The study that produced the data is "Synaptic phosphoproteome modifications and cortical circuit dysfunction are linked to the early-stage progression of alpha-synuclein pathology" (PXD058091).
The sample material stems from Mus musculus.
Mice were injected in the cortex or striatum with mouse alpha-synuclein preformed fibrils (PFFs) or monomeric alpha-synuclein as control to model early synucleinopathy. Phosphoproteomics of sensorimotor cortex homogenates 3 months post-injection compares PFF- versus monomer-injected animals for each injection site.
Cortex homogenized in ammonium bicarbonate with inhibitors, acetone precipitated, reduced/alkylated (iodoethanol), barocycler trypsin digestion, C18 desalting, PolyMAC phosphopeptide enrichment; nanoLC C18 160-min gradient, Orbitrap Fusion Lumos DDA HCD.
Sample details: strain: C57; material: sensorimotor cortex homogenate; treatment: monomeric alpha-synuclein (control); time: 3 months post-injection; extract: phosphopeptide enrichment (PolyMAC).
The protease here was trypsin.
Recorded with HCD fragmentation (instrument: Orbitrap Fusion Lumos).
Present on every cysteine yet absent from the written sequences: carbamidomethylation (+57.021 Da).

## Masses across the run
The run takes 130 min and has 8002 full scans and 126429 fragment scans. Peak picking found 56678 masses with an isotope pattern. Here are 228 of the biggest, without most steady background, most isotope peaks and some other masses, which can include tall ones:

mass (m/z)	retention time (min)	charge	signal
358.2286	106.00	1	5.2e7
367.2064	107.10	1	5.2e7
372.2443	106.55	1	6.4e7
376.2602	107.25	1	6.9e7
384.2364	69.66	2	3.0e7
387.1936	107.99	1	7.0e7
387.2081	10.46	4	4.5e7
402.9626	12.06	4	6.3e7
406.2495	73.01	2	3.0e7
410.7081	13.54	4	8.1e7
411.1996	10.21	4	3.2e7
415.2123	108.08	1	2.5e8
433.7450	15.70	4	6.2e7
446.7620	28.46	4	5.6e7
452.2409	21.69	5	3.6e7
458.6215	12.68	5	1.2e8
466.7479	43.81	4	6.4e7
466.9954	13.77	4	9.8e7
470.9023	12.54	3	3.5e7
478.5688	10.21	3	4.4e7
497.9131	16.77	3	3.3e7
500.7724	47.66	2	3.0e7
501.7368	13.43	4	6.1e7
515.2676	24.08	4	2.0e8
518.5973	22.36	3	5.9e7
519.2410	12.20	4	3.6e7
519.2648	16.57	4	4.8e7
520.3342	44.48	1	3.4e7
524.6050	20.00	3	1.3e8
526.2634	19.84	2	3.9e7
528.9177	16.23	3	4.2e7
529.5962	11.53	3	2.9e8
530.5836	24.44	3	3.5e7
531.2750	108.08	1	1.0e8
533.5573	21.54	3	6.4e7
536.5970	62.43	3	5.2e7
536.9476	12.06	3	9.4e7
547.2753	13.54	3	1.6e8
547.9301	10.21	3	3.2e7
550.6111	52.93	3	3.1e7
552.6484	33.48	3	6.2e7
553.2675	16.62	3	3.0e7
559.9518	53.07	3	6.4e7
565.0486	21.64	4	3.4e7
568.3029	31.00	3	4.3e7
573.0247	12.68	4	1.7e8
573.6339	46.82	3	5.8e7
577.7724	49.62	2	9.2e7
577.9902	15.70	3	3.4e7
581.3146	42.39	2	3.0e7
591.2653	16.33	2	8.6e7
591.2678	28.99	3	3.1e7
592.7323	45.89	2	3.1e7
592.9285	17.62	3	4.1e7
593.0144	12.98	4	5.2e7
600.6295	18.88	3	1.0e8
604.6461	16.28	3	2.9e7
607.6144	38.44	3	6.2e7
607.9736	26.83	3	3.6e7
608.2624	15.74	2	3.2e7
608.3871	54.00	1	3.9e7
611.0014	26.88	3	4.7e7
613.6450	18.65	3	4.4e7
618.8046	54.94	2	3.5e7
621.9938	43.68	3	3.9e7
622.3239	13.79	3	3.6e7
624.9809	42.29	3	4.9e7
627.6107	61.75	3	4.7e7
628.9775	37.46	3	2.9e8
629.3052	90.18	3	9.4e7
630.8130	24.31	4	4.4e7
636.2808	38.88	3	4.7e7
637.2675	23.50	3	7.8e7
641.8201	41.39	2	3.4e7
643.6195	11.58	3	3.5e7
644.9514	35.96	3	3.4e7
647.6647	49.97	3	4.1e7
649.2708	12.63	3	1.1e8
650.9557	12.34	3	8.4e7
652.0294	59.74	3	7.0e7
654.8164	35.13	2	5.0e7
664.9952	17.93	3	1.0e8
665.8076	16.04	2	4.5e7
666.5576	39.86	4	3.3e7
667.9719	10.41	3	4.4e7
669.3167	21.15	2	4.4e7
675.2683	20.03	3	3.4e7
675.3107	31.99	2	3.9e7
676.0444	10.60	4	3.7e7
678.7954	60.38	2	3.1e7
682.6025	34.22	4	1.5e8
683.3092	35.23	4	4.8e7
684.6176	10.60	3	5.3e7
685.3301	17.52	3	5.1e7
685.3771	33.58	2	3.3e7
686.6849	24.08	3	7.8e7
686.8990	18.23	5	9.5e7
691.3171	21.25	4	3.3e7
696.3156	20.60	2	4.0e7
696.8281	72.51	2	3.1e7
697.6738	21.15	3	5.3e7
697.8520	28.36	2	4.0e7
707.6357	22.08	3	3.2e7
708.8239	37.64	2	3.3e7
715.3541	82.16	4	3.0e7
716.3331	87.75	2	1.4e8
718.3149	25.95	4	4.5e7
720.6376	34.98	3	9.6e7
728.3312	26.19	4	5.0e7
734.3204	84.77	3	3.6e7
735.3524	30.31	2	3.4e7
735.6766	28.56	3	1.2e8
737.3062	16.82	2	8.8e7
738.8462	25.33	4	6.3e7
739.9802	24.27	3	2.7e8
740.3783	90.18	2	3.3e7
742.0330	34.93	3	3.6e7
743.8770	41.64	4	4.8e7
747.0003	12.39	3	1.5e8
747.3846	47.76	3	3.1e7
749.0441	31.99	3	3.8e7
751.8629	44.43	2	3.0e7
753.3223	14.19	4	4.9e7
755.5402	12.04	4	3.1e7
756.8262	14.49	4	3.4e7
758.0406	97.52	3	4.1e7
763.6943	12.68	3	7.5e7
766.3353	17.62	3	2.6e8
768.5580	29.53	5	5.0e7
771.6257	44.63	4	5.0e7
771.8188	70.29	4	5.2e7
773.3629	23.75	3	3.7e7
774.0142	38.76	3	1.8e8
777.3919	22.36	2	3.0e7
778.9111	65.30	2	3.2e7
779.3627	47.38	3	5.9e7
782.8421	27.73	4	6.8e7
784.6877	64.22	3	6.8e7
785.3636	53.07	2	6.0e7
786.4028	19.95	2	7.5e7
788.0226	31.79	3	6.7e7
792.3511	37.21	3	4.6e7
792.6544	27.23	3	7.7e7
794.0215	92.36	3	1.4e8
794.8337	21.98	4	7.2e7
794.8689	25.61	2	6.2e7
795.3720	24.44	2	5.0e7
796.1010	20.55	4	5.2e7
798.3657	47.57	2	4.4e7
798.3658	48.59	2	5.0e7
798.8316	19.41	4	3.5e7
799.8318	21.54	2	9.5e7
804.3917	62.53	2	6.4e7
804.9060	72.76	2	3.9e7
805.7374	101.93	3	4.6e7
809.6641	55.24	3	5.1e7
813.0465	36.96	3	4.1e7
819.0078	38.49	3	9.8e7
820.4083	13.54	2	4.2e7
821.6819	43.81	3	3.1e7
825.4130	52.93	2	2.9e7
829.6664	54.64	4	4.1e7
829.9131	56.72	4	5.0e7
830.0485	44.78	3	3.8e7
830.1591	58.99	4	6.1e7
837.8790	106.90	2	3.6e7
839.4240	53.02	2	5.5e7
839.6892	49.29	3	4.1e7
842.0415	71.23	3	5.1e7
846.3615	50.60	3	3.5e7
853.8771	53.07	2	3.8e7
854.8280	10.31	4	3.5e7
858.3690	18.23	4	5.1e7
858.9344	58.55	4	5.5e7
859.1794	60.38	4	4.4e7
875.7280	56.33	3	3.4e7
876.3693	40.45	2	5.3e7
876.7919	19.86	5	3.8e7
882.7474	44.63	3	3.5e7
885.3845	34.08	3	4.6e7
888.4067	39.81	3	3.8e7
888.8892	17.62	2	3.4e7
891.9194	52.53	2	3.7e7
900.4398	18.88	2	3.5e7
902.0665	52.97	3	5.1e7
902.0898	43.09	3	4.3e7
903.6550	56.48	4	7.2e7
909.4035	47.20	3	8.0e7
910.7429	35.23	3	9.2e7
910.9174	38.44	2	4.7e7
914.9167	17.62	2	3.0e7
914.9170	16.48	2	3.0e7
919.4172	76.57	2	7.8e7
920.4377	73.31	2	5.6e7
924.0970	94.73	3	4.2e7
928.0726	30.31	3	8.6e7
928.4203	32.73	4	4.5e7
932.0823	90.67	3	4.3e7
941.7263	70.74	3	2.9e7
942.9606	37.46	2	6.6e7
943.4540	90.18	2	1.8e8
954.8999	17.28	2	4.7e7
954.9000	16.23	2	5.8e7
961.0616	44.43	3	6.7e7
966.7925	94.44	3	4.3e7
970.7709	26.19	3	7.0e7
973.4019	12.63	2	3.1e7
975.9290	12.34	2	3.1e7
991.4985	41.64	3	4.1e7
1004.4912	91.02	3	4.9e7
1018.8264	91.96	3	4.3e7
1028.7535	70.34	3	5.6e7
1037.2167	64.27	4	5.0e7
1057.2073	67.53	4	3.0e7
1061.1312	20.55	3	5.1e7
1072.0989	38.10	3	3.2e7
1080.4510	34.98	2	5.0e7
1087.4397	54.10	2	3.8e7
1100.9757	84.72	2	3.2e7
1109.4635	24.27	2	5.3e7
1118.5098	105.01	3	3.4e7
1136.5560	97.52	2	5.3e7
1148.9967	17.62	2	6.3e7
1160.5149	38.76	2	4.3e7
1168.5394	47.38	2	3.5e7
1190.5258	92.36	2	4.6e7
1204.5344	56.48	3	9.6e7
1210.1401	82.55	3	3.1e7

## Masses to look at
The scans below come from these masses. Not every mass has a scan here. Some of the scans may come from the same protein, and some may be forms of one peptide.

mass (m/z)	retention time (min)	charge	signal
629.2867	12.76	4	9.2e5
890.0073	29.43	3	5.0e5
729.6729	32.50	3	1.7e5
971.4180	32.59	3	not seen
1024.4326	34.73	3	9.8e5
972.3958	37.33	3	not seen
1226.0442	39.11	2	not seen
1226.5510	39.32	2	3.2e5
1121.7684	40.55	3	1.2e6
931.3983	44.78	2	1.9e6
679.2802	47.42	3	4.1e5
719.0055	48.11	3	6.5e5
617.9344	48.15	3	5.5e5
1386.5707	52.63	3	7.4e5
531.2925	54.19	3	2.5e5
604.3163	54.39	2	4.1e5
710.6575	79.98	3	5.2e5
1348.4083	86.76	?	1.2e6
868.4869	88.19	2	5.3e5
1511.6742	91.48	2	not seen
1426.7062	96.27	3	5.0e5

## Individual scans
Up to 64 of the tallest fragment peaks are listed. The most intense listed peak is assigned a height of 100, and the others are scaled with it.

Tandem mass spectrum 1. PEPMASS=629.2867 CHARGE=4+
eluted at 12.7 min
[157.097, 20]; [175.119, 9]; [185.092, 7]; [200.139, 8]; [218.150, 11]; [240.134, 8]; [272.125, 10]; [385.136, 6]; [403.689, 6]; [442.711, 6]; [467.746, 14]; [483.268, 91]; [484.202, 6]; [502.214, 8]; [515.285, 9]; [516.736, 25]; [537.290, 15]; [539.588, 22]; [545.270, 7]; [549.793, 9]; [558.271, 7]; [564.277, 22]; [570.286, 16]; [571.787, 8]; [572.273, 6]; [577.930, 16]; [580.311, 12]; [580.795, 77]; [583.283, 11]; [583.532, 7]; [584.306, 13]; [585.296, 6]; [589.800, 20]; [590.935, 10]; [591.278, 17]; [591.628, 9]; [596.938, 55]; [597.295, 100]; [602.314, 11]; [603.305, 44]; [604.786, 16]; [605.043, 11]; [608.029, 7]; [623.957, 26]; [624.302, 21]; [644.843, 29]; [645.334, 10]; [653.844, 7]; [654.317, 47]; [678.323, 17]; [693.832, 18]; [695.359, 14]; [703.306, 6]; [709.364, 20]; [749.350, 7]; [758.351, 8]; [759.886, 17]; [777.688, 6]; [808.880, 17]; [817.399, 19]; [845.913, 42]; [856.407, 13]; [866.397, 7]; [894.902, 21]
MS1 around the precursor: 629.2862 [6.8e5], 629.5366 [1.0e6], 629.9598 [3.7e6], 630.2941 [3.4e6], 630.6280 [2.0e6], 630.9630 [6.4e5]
Peak identities: no ion series assigned
Candidate sequences: not identified

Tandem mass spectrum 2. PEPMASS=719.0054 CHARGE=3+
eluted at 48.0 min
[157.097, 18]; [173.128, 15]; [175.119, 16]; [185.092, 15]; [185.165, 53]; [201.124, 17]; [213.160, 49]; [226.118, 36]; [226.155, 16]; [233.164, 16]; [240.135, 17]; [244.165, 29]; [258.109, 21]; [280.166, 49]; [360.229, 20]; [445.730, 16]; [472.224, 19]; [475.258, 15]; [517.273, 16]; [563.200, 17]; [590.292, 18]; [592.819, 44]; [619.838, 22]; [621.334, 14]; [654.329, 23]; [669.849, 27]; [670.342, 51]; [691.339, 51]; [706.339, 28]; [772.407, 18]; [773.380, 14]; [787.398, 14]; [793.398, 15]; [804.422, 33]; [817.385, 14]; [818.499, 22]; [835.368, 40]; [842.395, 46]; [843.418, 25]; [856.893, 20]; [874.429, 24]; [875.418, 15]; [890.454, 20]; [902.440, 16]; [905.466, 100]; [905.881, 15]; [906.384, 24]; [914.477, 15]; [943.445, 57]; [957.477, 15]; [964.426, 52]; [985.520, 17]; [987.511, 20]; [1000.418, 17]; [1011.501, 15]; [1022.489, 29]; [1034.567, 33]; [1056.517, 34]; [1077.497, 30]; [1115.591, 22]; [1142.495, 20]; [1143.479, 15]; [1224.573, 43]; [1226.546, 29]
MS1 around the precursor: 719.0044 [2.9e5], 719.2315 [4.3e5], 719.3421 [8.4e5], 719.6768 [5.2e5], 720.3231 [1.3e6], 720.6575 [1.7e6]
Peak identities: y5 517.273; y6 654.329; y8 842.395; y9 943.445; y9(2+) 472.224; y10 1056.517; b9 1000.418; y2-NH3 201.124; b9-H3PO4 902.440
Candidate sequences:
1. KS[+79.9663]TTNPGSFVLTGMHNGQAK (very low)
2. KSTT[+79.9663]NPGSFVLTGMHNGQAK (very low)
3. KSTTNPGS[+79.9663]FVLTGMHNGQAK (very low)
4. KST[+79.9663]TNPGSFVLTGMHNGQAK (very low)
Localization is not certain.
From: SHC-transforming protein 3 (Shc3, Q61120)
Apparently also in the isolation window: IVFLEESSQQEK, 2+, precursor 718.87. Ions: b2 213.160; b3 360.229; y6 706.339; b8 905.466; y8 964.426; y10 1224.573

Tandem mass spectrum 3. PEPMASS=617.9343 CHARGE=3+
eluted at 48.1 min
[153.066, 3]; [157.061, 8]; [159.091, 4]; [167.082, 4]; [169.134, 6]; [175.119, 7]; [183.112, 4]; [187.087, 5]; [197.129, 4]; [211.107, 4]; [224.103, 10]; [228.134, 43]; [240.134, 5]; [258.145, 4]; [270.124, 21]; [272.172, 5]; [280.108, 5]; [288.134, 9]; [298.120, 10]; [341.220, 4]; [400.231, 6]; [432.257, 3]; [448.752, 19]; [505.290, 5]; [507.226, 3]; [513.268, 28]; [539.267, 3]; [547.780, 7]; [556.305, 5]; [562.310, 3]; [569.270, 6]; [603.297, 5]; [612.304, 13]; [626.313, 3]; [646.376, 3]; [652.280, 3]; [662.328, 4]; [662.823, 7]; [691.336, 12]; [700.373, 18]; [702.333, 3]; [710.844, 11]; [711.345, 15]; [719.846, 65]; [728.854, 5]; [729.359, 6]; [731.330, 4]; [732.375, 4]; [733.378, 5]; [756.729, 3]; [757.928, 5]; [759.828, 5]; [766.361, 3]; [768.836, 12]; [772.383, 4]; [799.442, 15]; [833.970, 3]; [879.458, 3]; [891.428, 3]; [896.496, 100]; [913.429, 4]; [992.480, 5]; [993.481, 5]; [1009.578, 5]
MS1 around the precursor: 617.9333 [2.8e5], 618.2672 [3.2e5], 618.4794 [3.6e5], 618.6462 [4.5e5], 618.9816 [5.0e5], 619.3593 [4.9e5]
Peak identities: y1 175.119; y2 272.172; y4 400.231; y7 772.383; y9(2+) 513.268; y14(2+) 768.836; y10-H3PO4(2+) 547.780; y11-H3PO4(2+) 612.304; y11-H2O(2+) 652.280; y12-H3PO4(2+) 662.823; y13-H3PO4(2+) 691.336; y14-H3PO4(2+) 719.846; y14-H2O(2+) 759.828; b2-H2O 298.120; a2 288.134; W immonium 159.091
Candidate sequences:
1. EWGGTES[+79.9663]PRGWEAGPR (very high)
From: non-specific serine/threonine protein kinase (Lmtk3, A0A3B2WCD2)
Apparently also in the isolation window: LNIPVSQVNPR, 2+, precursor 618.86. Ions: b2 228.134; b3 341.220; y6 700.373; y7 799.442; y8 896.496; y9 1009.578

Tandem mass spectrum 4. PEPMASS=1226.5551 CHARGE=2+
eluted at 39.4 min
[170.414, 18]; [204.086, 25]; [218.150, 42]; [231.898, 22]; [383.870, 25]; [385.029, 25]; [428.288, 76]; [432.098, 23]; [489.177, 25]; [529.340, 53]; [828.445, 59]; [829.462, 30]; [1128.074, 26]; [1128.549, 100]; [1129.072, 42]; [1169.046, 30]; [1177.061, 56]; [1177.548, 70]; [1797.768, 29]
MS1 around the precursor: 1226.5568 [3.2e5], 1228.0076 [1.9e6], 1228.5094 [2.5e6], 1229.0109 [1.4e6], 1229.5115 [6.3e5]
Peak identities: y2 218.150; y4 428.288; y5 529.340; y8 828.445; precursor-H3PO4(2+) 1177.061
Candidate sequences:
1. LDNTPASPPRS[+79.9663]PT[+79.9663]EPSDTPIAK isolated at M+1 (very low)
2. LDNT[+79.9663]PASPPRS[+79.9663]PTEPSDTPIAK isolated at M+1 (very low)
3. LDNTPAS[+79.9663]PPRS[+79.9663]PTEPSDTPIAK isolated at M+1 (very low)
Localization is not certain.
From: Transforming acidic coiled-coil-containing protein 2 (Tacc2, Q9JJG0), if the peptide is right

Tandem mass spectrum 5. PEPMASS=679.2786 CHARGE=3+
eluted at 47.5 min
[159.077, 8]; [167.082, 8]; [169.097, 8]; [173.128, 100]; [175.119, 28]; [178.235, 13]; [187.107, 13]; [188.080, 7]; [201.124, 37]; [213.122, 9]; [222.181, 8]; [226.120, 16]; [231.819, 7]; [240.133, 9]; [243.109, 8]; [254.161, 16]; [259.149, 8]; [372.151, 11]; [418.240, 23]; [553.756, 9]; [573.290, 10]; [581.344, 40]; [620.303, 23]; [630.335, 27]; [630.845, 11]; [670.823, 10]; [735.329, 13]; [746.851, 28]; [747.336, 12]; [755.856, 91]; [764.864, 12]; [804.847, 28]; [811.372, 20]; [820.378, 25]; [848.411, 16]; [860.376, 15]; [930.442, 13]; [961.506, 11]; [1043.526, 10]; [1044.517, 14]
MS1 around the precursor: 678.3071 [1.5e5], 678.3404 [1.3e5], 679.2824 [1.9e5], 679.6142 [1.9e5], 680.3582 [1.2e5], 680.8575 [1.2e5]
Peak identities: y1 175.119; y4 418.240; y6 620.303; y7 735.329; b2 201.124; y14-H3PO4(2+) 804.847; a2 173.128
Candidate sequences:
1. SLEPRPWS[+79.9663]S[+79.9663]TDSDGSVR (low)
2. SLEPRPWS[+79.9663]ST[+79.9663]DSDGSVR (very low)
3. SLEPRPWSS[+79.9663]T[+79.9663]DSDGSVR (very low)
Localization is not certain.
From: R3H domain-containing protein 2 (R3hdm2, Q80TM6)

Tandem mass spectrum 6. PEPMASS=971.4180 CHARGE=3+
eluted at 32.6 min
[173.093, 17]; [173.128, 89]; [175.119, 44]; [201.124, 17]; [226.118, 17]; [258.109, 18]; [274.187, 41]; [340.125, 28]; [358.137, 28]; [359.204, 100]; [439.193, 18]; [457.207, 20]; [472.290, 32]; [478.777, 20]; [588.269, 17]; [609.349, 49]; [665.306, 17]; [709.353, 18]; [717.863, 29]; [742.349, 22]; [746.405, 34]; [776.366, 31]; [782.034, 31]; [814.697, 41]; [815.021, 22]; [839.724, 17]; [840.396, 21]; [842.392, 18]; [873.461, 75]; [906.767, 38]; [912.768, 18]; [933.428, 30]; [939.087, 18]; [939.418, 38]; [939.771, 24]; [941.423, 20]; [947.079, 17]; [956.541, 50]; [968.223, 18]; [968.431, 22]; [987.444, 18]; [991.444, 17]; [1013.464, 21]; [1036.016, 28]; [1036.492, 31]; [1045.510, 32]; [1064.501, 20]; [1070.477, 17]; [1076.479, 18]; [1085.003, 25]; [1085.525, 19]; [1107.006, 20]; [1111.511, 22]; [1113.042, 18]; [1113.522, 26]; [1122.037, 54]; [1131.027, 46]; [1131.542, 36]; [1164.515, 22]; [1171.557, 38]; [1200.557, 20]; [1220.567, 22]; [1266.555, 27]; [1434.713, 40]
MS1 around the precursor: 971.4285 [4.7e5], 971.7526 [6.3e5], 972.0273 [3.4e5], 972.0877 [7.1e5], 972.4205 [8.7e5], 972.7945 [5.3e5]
Peak identities: y1 175.119; y3 359.204; y4 472.290; y5 609.349; y6 746.405; y8 956.541; y8(2+) 478.777; y10-NH3 1220.567; y19-H3PO4(2+) 1085.003; b5-H2O 358.137; b6-H2O 457.207
Candidate sequences:
1. SGSGSVGNGSSRYS[+79.9663]PSQNS[+79.9663]PIHHIPSR (very low)
2. SGSGSVGNGSSRYSPS[+79.9663]QNS[+79.9663]PIHHIPSR (very low)
3. SGSGSVGNGSS[+79.9663]RYSPSQNS[+79.9663]PIHHIPSR (very low)
4. SGSGSVGNGS[+79.9663]SRYSPSQNS[+79.9663]PIHHIPSR (very low)
Localization is not certain.
From: Bcl-2-associated transcription factor 1 (Bclaf1, Q8K019), if the peptide is right

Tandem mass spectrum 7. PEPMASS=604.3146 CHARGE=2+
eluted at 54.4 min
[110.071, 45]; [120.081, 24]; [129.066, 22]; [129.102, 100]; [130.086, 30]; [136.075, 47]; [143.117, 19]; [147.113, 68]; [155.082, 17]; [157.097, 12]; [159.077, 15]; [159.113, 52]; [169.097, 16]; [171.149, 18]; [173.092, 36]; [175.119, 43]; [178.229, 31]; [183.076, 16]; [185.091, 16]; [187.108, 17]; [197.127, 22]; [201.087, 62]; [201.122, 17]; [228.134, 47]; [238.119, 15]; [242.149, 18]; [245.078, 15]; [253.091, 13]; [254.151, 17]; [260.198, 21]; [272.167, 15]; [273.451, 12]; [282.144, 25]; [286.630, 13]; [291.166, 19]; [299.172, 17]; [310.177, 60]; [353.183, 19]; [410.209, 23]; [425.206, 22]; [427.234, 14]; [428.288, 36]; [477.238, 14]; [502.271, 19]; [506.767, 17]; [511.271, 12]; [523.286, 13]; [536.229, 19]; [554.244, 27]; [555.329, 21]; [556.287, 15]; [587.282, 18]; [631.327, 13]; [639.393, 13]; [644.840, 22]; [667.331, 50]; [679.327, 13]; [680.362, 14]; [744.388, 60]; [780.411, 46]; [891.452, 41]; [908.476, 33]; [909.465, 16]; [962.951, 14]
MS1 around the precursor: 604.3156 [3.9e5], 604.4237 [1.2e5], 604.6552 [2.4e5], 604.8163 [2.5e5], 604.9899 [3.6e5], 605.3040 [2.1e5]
Peak identities: y1 147.113; y2 310.177; y3 425.206; y4 554.244; y5 667.331; y6 780.411; y7 908.476; b2 201.087; y1-H2O 129.102; y1-NH3 130.086; y4-H2O 536.229; y7-NH3 891.452; b2-H2O 183.076; b3-H2O 282.144; b4-H2O 410.209; b5-H2O 523.286; a2 173.092; int(AVQ) 299.172; Y immonium 136.075
Candidate sequences:
1. EAVQLLEDYK (very high)
From: Sideroflexin-5 (Sfxn5, Q925N0)

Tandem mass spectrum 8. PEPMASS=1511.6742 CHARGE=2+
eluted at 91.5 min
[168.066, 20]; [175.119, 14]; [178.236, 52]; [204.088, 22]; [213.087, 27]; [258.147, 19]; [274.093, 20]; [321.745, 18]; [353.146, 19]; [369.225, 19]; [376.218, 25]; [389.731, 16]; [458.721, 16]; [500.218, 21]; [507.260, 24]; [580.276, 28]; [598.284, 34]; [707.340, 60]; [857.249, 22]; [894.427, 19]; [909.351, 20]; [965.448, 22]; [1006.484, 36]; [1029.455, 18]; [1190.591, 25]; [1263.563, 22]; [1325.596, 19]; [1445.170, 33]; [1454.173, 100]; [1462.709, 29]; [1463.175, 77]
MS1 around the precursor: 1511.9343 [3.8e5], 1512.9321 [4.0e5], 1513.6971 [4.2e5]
Peak identities: y3 376.218; y4 507.260; y6 707.340; y9 1006.484; y11 1190.591; y2-NH3 258.147; b6-H3PO4 598.284; b26-H3PO4(2+) 1325.596
Candidate sequences:
1. KSEPSS[+79.9663]PDHGSSAIEQDLAALDAEMTQK (low)
2. KS[+79.9663]EPSSPDHGSSAIEQDLAALDAEMTQK (very low)
3. KSEPSSPDHGSS[+79.9663]AIEQDLAALDAEMTQK (very low)
4. KSEPSSPDHGS[+79.9663]SAIEQDLAALDAEMTQK (very low)
Localization is not certain.
From: 1-phosphatidylinositol 4,5-bisphosphate phosphodiesterase beta-1 (Plcb1, Q9Z1B3), if the peptide is right

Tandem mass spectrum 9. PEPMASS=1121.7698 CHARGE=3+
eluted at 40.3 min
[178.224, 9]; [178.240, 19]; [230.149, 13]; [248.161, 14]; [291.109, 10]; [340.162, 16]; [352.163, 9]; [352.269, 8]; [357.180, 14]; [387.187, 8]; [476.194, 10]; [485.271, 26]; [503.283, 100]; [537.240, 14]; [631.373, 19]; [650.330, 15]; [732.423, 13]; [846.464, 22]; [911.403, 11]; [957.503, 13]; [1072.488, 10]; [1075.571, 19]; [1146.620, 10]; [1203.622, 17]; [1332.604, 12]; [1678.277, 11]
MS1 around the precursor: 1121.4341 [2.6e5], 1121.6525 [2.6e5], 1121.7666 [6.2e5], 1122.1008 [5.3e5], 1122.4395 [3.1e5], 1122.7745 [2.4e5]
Peak identities: no ion series assigned
Candidate sequences: unassigned

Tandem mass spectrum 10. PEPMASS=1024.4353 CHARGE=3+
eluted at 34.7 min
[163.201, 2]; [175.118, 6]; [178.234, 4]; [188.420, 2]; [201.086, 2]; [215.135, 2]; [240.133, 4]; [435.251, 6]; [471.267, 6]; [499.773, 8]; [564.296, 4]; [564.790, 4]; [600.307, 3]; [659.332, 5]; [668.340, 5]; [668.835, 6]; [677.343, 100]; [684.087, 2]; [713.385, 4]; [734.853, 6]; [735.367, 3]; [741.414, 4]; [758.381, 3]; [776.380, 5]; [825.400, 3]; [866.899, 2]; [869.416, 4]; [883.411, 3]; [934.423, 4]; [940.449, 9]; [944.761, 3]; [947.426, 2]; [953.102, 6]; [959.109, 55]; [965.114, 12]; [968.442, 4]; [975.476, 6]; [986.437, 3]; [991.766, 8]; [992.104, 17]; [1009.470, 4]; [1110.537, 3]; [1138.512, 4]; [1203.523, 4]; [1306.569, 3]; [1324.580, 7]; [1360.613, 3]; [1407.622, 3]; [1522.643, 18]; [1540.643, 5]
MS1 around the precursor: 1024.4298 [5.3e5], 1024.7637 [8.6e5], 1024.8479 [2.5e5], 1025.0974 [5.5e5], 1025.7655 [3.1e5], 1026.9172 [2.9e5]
Peak identities: y1 175.118; y5 471.267; y6 600.307; y7 713.385; y8(2+) 435.251; y9(2+) 499.773; y10(2+) 564.296; y12(2+) 677.343; y13(2+) 734.853; b10 940.449; y10-NH3 1110.537; y12-H2O(2+) 668.340; y12-NH3(2+) 668.835; y14-H3PO4(2+) 776.380; y16-H3PO4(2+) 869.416; b11-H3PO4 1009.470; b12-H3PO4 1138.512; b14-H3PO4 1324.580; precursor-H3PO4(3+) 991.766; int(AE) 201.086; precursor-H3PO4(3+) M+1 992.104
Candidate sequences:
1. RGPAETAAADS[+79.9663]EADT[+79.9663]DPEEERIEAGPAR (high)
From: F-box only protein 31 (Fbxo31, Q3TQF0)

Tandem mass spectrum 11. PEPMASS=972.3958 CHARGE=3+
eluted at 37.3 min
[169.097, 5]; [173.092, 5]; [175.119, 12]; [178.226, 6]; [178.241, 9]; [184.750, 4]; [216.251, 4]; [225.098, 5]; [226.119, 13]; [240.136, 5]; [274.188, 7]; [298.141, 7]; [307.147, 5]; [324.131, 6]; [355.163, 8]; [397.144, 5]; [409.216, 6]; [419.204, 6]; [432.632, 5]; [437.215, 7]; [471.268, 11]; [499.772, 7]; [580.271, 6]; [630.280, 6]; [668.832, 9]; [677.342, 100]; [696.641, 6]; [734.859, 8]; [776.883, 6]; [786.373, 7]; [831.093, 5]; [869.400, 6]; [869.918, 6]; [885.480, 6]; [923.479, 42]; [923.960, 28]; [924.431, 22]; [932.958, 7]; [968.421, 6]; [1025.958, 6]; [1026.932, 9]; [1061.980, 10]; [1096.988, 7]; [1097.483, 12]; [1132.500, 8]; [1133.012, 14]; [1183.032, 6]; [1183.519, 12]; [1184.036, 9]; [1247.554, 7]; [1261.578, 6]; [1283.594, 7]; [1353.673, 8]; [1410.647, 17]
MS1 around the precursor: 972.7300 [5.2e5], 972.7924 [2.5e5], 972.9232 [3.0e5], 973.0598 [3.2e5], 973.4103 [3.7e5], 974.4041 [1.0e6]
Peak identities: y1 175.119; y5 471.268; y9(2+) 499.772; y12 1353.673; y12(2+) 677.342; y13(2+) 734.859; b3 226.119; b4 355.163; y12-NH3(2+) 668.832; y16-H3PO4(2+) 869.400; b7-H2O 580.271; int(PAE) 298.141
Candidate sequences:
1. GPAETAAADS[+79.9663]EADT[+79.9663]DPEEERIEAGPAR (very low)
2. GPAET[+79.9663]AAADSEADT[+79.9663]DPEEERIEAGPAR (very low)
3. GPAET[+79.9663]AAADS[+79.9663]EADTDPEEERIEAGPAR (very low)
Localization is not certain.
From: F-box only protein 31 (Fbxo31, Q3TQF0)

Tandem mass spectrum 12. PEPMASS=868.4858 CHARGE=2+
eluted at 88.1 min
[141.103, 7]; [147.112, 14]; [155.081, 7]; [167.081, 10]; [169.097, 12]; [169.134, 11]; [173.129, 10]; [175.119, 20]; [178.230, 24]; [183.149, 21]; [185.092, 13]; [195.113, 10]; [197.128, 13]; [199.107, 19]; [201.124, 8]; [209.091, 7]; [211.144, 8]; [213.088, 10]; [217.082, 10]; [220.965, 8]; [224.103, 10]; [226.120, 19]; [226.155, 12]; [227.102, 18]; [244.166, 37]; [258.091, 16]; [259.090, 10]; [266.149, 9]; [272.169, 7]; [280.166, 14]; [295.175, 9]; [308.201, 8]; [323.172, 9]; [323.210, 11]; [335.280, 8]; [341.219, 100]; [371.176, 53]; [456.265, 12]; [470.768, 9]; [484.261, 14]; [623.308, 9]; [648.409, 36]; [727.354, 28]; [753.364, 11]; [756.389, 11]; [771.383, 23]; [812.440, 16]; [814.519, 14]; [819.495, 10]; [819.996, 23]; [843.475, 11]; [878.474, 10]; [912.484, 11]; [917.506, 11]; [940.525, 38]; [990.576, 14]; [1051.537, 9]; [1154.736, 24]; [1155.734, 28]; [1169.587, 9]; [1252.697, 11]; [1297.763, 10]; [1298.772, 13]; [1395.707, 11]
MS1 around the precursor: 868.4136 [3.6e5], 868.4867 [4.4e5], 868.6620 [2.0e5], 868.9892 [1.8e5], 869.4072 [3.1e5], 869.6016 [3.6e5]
Peak identities: y1 147.112; y2 244.166; y3 341.219; y6 648.409; y11 1252.697; b2 211.144; b3 371.176; b4 484.261; y2-H2O 226.155; y3-H2O 323.210; y11-H3PO4 1154.736; b9-H3PO4 990.576; b12-H3PO4 1297.763; a2 183.149; a4 456.265; precursor-H3PO4(2+) 819.495; y11-H3PO4 M+1 1155.734; b12-H3PO4 M+1 1298.772
Candidate sequences:
1. LPCLPVKLS[+79.9663]PPLPPK (very high)
From: Phosphatase and actin regulator 1 (Phactr1, Q2M3X8)

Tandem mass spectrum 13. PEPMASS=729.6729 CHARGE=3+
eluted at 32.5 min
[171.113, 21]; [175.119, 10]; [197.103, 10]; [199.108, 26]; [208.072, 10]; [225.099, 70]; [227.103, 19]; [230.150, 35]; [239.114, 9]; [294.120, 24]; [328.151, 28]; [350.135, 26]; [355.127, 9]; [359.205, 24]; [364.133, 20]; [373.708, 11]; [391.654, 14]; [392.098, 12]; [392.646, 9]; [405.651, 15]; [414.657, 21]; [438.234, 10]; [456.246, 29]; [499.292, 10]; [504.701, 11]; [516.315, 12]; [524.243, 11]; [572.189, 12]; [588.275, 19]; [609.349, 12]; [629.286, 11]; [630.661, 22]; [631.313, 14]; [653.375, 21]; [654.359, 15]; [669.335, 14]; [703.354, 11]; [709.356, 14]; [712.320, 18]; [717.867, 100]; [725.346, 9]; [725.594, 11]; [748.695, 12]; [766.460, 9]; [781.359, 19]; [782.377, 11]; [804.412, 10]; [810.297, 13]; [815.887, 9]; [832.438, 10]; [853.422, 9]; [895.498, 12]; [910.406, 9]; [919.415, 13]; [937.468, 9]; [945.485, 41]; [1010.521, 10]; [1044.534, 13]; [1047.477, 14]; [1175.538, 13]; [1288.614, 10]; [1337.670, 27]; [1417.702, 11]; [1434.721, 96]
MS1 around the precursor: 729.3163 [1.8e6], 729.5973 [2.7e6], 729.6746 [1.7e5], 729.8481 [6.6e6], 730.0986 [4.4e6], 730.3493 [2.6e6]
Peak identities: y1 175.119; y3 359.205; y5 609.349; y6(2+) 373.708
Candidate sequences:
1. GSSRY[+79.9663]SPSQNSPIHHIPSR (very low)
2. GSSRYSPSQNS[+79.9663]PIHHIPSR (very low)
3. GSSRYS[+79.9663]PSQNSPIHHIPSR (very low)
Localization is not certain.
From: Bcl-2-associated transcription factor 1 (Bclaf1, Q8K019), if the peptide is right

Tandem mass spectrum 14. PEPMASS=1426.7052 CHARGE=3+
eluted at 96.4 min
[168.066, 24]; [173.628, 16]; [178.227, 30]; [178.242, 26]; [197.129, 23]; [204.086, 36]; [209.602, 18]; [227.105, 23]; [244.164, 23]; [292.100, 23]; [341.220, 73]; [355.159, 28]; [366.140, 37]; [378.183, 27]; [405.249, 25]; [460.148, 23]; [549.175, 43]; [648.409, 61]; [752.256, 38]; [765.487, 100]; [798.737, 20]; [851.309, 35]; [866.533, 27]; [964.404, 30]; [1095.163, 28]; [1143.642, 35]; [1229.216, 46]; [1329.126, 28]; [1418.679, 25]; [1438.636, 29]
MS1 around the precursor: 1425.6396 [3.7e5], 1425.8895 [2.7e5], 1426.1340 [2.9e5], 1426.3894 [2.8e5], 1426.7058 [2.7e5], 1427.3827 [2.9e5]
Against scan 12, the neutral mass is about 2542.14 Da heavier. Recurring here: that scan's y2, y3 and y6.
Peak identities: y2 244.164; y3 341.220; y6 648.409; b4 460.148; b6 752.256; b7 851.309; b8 964.404; int(PPLP) 405.249
Candidate sequences:
1. DPCSYEVLQASDIMDGPDPGAPVKLPCLPVKLS[+79.9663]PPLPPK (low)
From: Phosphatase and actin regulator 1 (Phactr1, Q2M3X8), if the peptide is right

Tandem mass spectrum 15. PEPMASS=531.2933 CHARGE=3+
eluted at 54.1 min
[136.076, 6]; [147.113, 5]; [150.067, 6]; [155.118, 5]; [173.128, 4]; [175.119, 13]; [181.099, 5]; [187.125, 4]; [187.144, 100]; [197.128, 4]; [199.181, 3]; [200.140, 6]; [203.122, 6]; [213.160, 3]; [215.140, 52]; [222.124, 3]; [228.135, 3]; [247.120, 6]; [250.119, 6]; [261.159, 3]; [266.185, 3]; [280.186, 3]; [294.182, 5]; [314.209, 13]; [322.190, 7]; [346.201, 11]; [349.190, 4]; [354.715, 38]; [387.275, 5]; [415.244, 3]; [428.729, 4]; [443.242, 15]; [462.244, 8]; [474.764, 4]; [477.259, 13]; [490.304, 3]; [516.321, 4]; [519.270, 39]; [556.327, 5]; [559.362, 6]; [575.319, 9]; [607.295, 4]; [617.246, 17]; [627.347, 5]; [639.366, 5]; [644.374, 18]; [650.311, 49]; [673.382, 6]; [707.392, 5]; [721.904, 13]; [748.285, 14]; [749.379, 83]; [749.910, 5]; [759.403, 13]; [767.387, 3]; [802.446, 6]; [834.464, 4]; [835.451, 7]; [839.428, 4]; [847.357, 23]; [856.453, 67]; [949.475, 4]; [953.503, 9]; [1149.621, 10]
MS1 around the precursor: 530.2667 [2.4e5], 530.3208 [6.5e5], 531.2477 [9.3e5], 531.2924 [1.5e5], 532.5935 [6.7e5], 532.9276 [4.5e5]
Peak identities: no ion series assigned
Candidate sequences: no peptide assigned

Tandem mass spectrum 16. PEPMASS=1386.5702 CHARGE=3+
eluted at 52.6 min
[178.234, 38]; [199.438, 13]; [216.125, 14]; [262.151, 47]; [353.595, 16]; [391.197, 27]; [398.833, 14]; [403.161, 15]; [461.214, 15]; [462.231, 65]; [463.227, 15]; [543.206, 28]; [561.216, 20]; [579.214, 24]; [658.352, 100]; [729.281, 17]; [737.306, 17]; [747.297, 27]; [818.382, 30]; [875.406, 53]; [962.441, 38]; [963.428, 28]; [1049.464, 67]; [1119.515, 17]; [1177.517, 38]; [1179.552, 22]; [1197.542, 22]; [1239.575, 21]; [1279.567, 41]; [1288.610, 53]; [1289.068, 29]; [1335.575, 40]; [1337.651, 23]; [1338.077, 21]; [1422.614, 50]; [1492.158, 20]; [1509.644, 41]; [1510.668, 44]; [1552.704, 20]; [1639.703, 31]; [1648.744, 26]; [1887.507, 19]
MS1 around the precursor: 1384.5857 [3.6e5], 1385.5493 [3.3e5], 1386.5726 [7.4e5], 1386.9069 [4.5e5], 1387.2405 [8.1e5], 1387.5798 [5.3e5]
Peak identities: y2 262.151; y3 391.197; y4 462.231; y6 658.352; y7 818.382; y8 875.406; y9 962.441; y10 1049.464; y11 1177.517; y13 1335.575; y14 1422.614; y15 1509.644; b6-H3PO4 561.216; b7-H3PO4 747.297
Candidate sequences:
1. TSSSS[+79.9663]EWPSEPSKGNSLDSDECSLSSGTQSSGCPVAESR isolated at M+1 (very low)
2. TSSS[+79.9663]SEWPSEPSKGNSLDSDECSLSSGTQSSGCPVAESR isolated at M+1 (very low)
3. T[+79.9663]SSSSEWPSEPSKGNSLDSDECSLSSGTQSSGCPVAESR isolated at M+1 (very low)
4. TSS[+79.9663]SSEWPSEPSKGNSLDSDECSLSSGTQSSGCPVAESR isolated at M+1 (very low)
Localization is not certain.
From: Rho guanine nucleotide exchange factor TIAM2 (Tiam2, Q6ZPF3), if the peptide is right

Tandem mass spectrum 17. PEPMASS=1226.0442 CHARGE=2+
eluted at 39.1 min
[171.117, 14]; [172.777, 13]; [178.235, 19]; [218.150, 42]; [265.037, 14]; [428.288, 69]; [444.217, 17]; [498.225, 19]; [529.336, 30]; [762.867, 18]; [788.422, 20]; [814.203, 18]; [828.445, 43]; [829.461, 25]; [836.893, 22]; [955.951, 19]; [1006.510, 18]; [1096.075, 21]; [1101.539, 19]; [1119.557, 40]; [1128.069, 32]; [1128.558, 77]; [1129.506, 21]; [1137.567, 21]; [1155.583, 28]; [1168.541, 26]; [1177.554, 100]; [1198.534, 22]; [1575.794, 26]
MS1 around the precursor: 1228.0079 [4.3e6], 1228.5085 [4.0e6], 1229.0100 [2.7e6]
Peak identities: y2 218.150; y4 428.288; y5 529.336; y8 828.445; y11 1155.583; y15(2+) 836.893; b4 444.217; b10 1129.506; y11-H2O 1137.567; b11-H3PO4 1198.534
Candidate sequences:
1. LDNTPAS[+79.9663]PPRS[+79.9663]PTEPSDTPIAK (moderate)
2. LDNT[+79.9663]PASPPRS[+79.9663]PTEPSDTPIAK (very low)
Localization is not certain.
From: Transforming acidic coiled-coil-containing protein 2 (Tacc2, Q9JJG0)

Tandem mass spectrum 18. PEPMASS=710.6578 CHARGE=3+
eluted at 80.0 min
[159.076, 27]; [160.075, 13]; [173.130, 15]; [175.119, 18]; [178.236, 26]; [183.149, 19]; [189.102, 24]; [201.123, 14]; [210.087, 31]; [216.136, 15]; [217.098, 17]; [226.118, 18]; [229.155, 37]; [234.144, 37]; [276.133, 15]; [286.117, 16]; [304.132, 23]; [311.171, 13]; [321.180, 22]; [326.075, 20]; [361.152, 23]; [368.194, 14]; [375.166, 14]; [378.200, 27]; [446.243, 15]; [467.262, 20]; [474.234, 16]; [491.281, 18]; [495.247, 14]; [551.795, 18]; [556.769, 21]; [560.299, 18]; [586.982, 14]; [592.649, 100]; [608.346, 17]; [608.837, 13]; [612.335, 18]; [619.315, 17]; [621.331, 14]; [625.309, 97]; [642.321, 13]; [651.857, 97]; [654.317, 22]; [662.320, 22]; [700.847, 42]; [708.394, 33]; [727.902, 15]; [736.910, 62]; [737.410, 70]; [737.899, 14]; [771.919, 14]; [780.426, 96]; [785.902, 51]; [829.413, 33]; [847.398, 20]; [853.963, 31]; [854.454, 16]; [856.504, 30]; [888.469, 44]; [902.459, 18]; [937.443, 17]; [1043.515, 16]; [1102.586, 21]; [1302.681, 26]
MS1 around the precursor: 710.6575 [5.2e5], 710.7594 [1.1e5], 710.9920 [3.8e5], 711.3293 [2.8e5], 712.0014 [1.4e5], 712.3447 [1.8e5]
Peak identities: y2 234.144; y3 321.180; y4 378.200; y5 491.281; y13(2+) 700.847; y15(2+) 785.902; y16(2+) 829.413; b2 159.076; b3 326.075; y2-H2O 216.136; y6-H3PO4 560.299; y9-H3PO4 888.469; y10-H3PO4(2+) 495.247; y11-H3PO4 1102.586; y11-H3PO4(2+) 551.795; y12-H3PO4(2+) 608.346; y13-H3PO4 1302.681; y13-H3PO4(2+) 651.857; y14-H3PO4(2+) 708.394; y15-H3PO4(2+) 736.910; y16-H3PO4(2+) 780.426; y17-H3PO4(2+) 853.963; y18-H3PO4(2+) 937.443; b4-H3PO4 375.166; int(IS-CO) 173.130; int(IS) 201.123; y15-H3PO4(2+) M+1 737.410
Candidate sequences:
1. ASS[+79.9663]FSGISILTRGDS[+79.9663]IGSSK (moderate)
2. AS[+79.9663]SFSGISILTRGDS[+79.9663]IGSSK (very low)
3. ASS[+79.9663]FSGISILT[+79.9663]RGDSIGSSK (very low)
Localization is not certain.
From: R3H domain-containing protein 2 (R3hdm2, Q80TM6)

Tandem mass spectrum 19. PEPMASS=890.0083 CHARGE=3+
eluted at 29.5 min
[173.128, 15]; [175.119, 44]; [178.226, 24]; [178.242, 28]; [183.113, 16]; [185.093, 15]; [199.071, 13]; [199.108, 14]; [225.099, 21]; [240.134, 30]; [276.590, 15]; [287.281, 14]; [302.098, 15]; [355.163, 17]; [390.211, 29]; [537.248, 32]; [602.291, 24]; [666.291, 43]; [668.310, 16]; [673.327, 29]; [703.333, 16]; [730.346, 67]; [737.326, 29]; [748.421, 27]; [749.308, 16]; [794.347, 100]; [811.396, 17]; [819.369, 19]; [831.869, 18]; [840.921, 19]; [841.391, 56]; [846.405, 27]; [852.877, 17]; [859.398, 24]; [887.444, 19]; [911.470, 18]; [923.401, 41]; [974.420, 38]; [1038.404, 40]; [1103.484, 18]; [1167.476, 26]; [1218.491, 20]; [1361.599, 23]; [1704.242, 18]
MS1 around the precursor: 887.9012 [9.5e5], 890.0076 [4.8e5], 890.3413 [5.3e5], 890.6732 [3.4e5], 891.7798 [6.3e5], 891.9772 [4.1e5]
Peak identities: y1 175.119; y3 390.211; y4 537.248; y5 666.291; y6 737.326; y7 794.347; y8 923.401; y9 1038.404; y10 1167.476; y5-CH4SO 602.291; y6-CH4SO 673.327; y7-CH4SO 730.346; y8-CH4SO 859.398; y9-CH4SO 974.420; y11-CH4SO 1218.491; b2-H2O 183.113; a2 173.128; int(EGD) 302.098
Candidate sequences:
1. LSSNCSGVEGDVT[+79.9663]DEDEGAEM[+15.9949]SQR (very low)
2. LS[+79.9663]SNCSGVEGDVTDEDEGAEM[+15.9949]SQR (very low)
3. LSSNCS[+79.9663]GVEGDVTDEDEGAEM[+15.9949]SQR (very low)
4. LSS[+79.9663]NCSGVEGDVTDEDEGAEM[+15.9949]SQR (very low)
Localization is not certain.
From: Inactive phospholipase C-like protein 2 (Plcl2, Q8K394)

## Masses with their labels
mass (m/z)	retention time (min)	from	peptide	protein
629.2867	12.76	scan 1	no label	-
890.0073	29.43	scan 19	LSSNCSGVEGDVT[+79.9663]DEDEGAEM[+15.9949]SQR (site uncertain)	Plcl2
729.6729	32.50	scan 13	GSSRY[+79.9663]SPSQNSPIHHIPSR (only a guess)	Bclaf1, if the peptide is right
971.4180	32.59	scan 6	SGSGSVGNGSSRYS[+79.9663]PSQNS[+79.9663]PIHHIPSR (only a guess)	Bclaf1, if the peptide is right
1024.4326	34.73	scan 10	RGPAETAAADS[+79.9663]EADT[+79.9663]DPEEERIEAGPAR	Fbxo31
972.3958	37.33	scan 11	GPAETAAADS[+79.9663]EADT[+79.9663]DPEEERIEAGPAR (site uncertain)	Fbxo31
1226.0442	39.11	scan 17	LDNTPAS[+79.9663]PPRS[+79.9663]PTEPSDTPIAK (site uncertain)	Tacc2
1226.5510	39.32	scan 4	LDNTPASPPRS[+79.9663]PT[+79.9663]EPSDTPIAK isolated at M+1 (only a guess)	Tacc2, if the peptide is right
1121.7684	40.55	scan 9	no label	-
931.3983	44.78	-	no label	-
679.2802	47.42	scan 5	SLEPRPWS[+79.9663]S[+79.9663]TDSDGSVR (site uncertain)	R3hdm2
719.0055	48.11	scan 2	KS[+79.9663]TTNPGSFVLTGMHNGQAK (site uncertain)	Shc3
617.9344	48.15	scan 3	EWGGTES[+79.9663]PRGWEAGPR	Lmtk3
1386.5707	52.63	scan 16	TSSSS[+79.9663]EWPSEPSKGNSLDSDECSLSSGTQSSGCPVAESR isolated at M+1 (only a guess)	Tiam2, if the peptide is right
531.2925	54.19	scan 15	no label	-
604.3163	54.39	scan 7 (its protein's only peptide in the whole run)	EAVQLLEDYK	Sfxn5 (rests on one peptide)
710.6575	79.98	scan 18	ASS[+79.9663]FSGISILTRGDS[+79.9663]IGSSK (site uncertain)	R3hdm2
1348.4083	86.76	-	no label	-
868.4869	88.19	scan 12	LPCLPVKLS[+79.9663]PPLPPK	Phactr1
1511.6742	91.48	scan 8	KSEPSS[+79.9663]PDHGSSAIEQDLAALDAEMTQK (uncertain)	Plcb1, if the peptide is right
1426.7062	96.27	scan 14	DPCSYEVLQASDIMDGPDPGAPVKLPCLPVKLS[+79.9663]PPLPPK (uncertain)	Phactr1, if the peptide is right

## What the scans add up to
- Scans 5 and 18: 2 peptides of R3H domain-containing protein 2 (R3hdm2, Q80TM6). These scans cover residues 354-370 and 379-398 of its 1044 residues.
- Scans 10 and 11: 2 peptides of F-box only protein 31 (Fbxo31, Q3TQF0). These scans cover residues 23-50 of its 507 residues.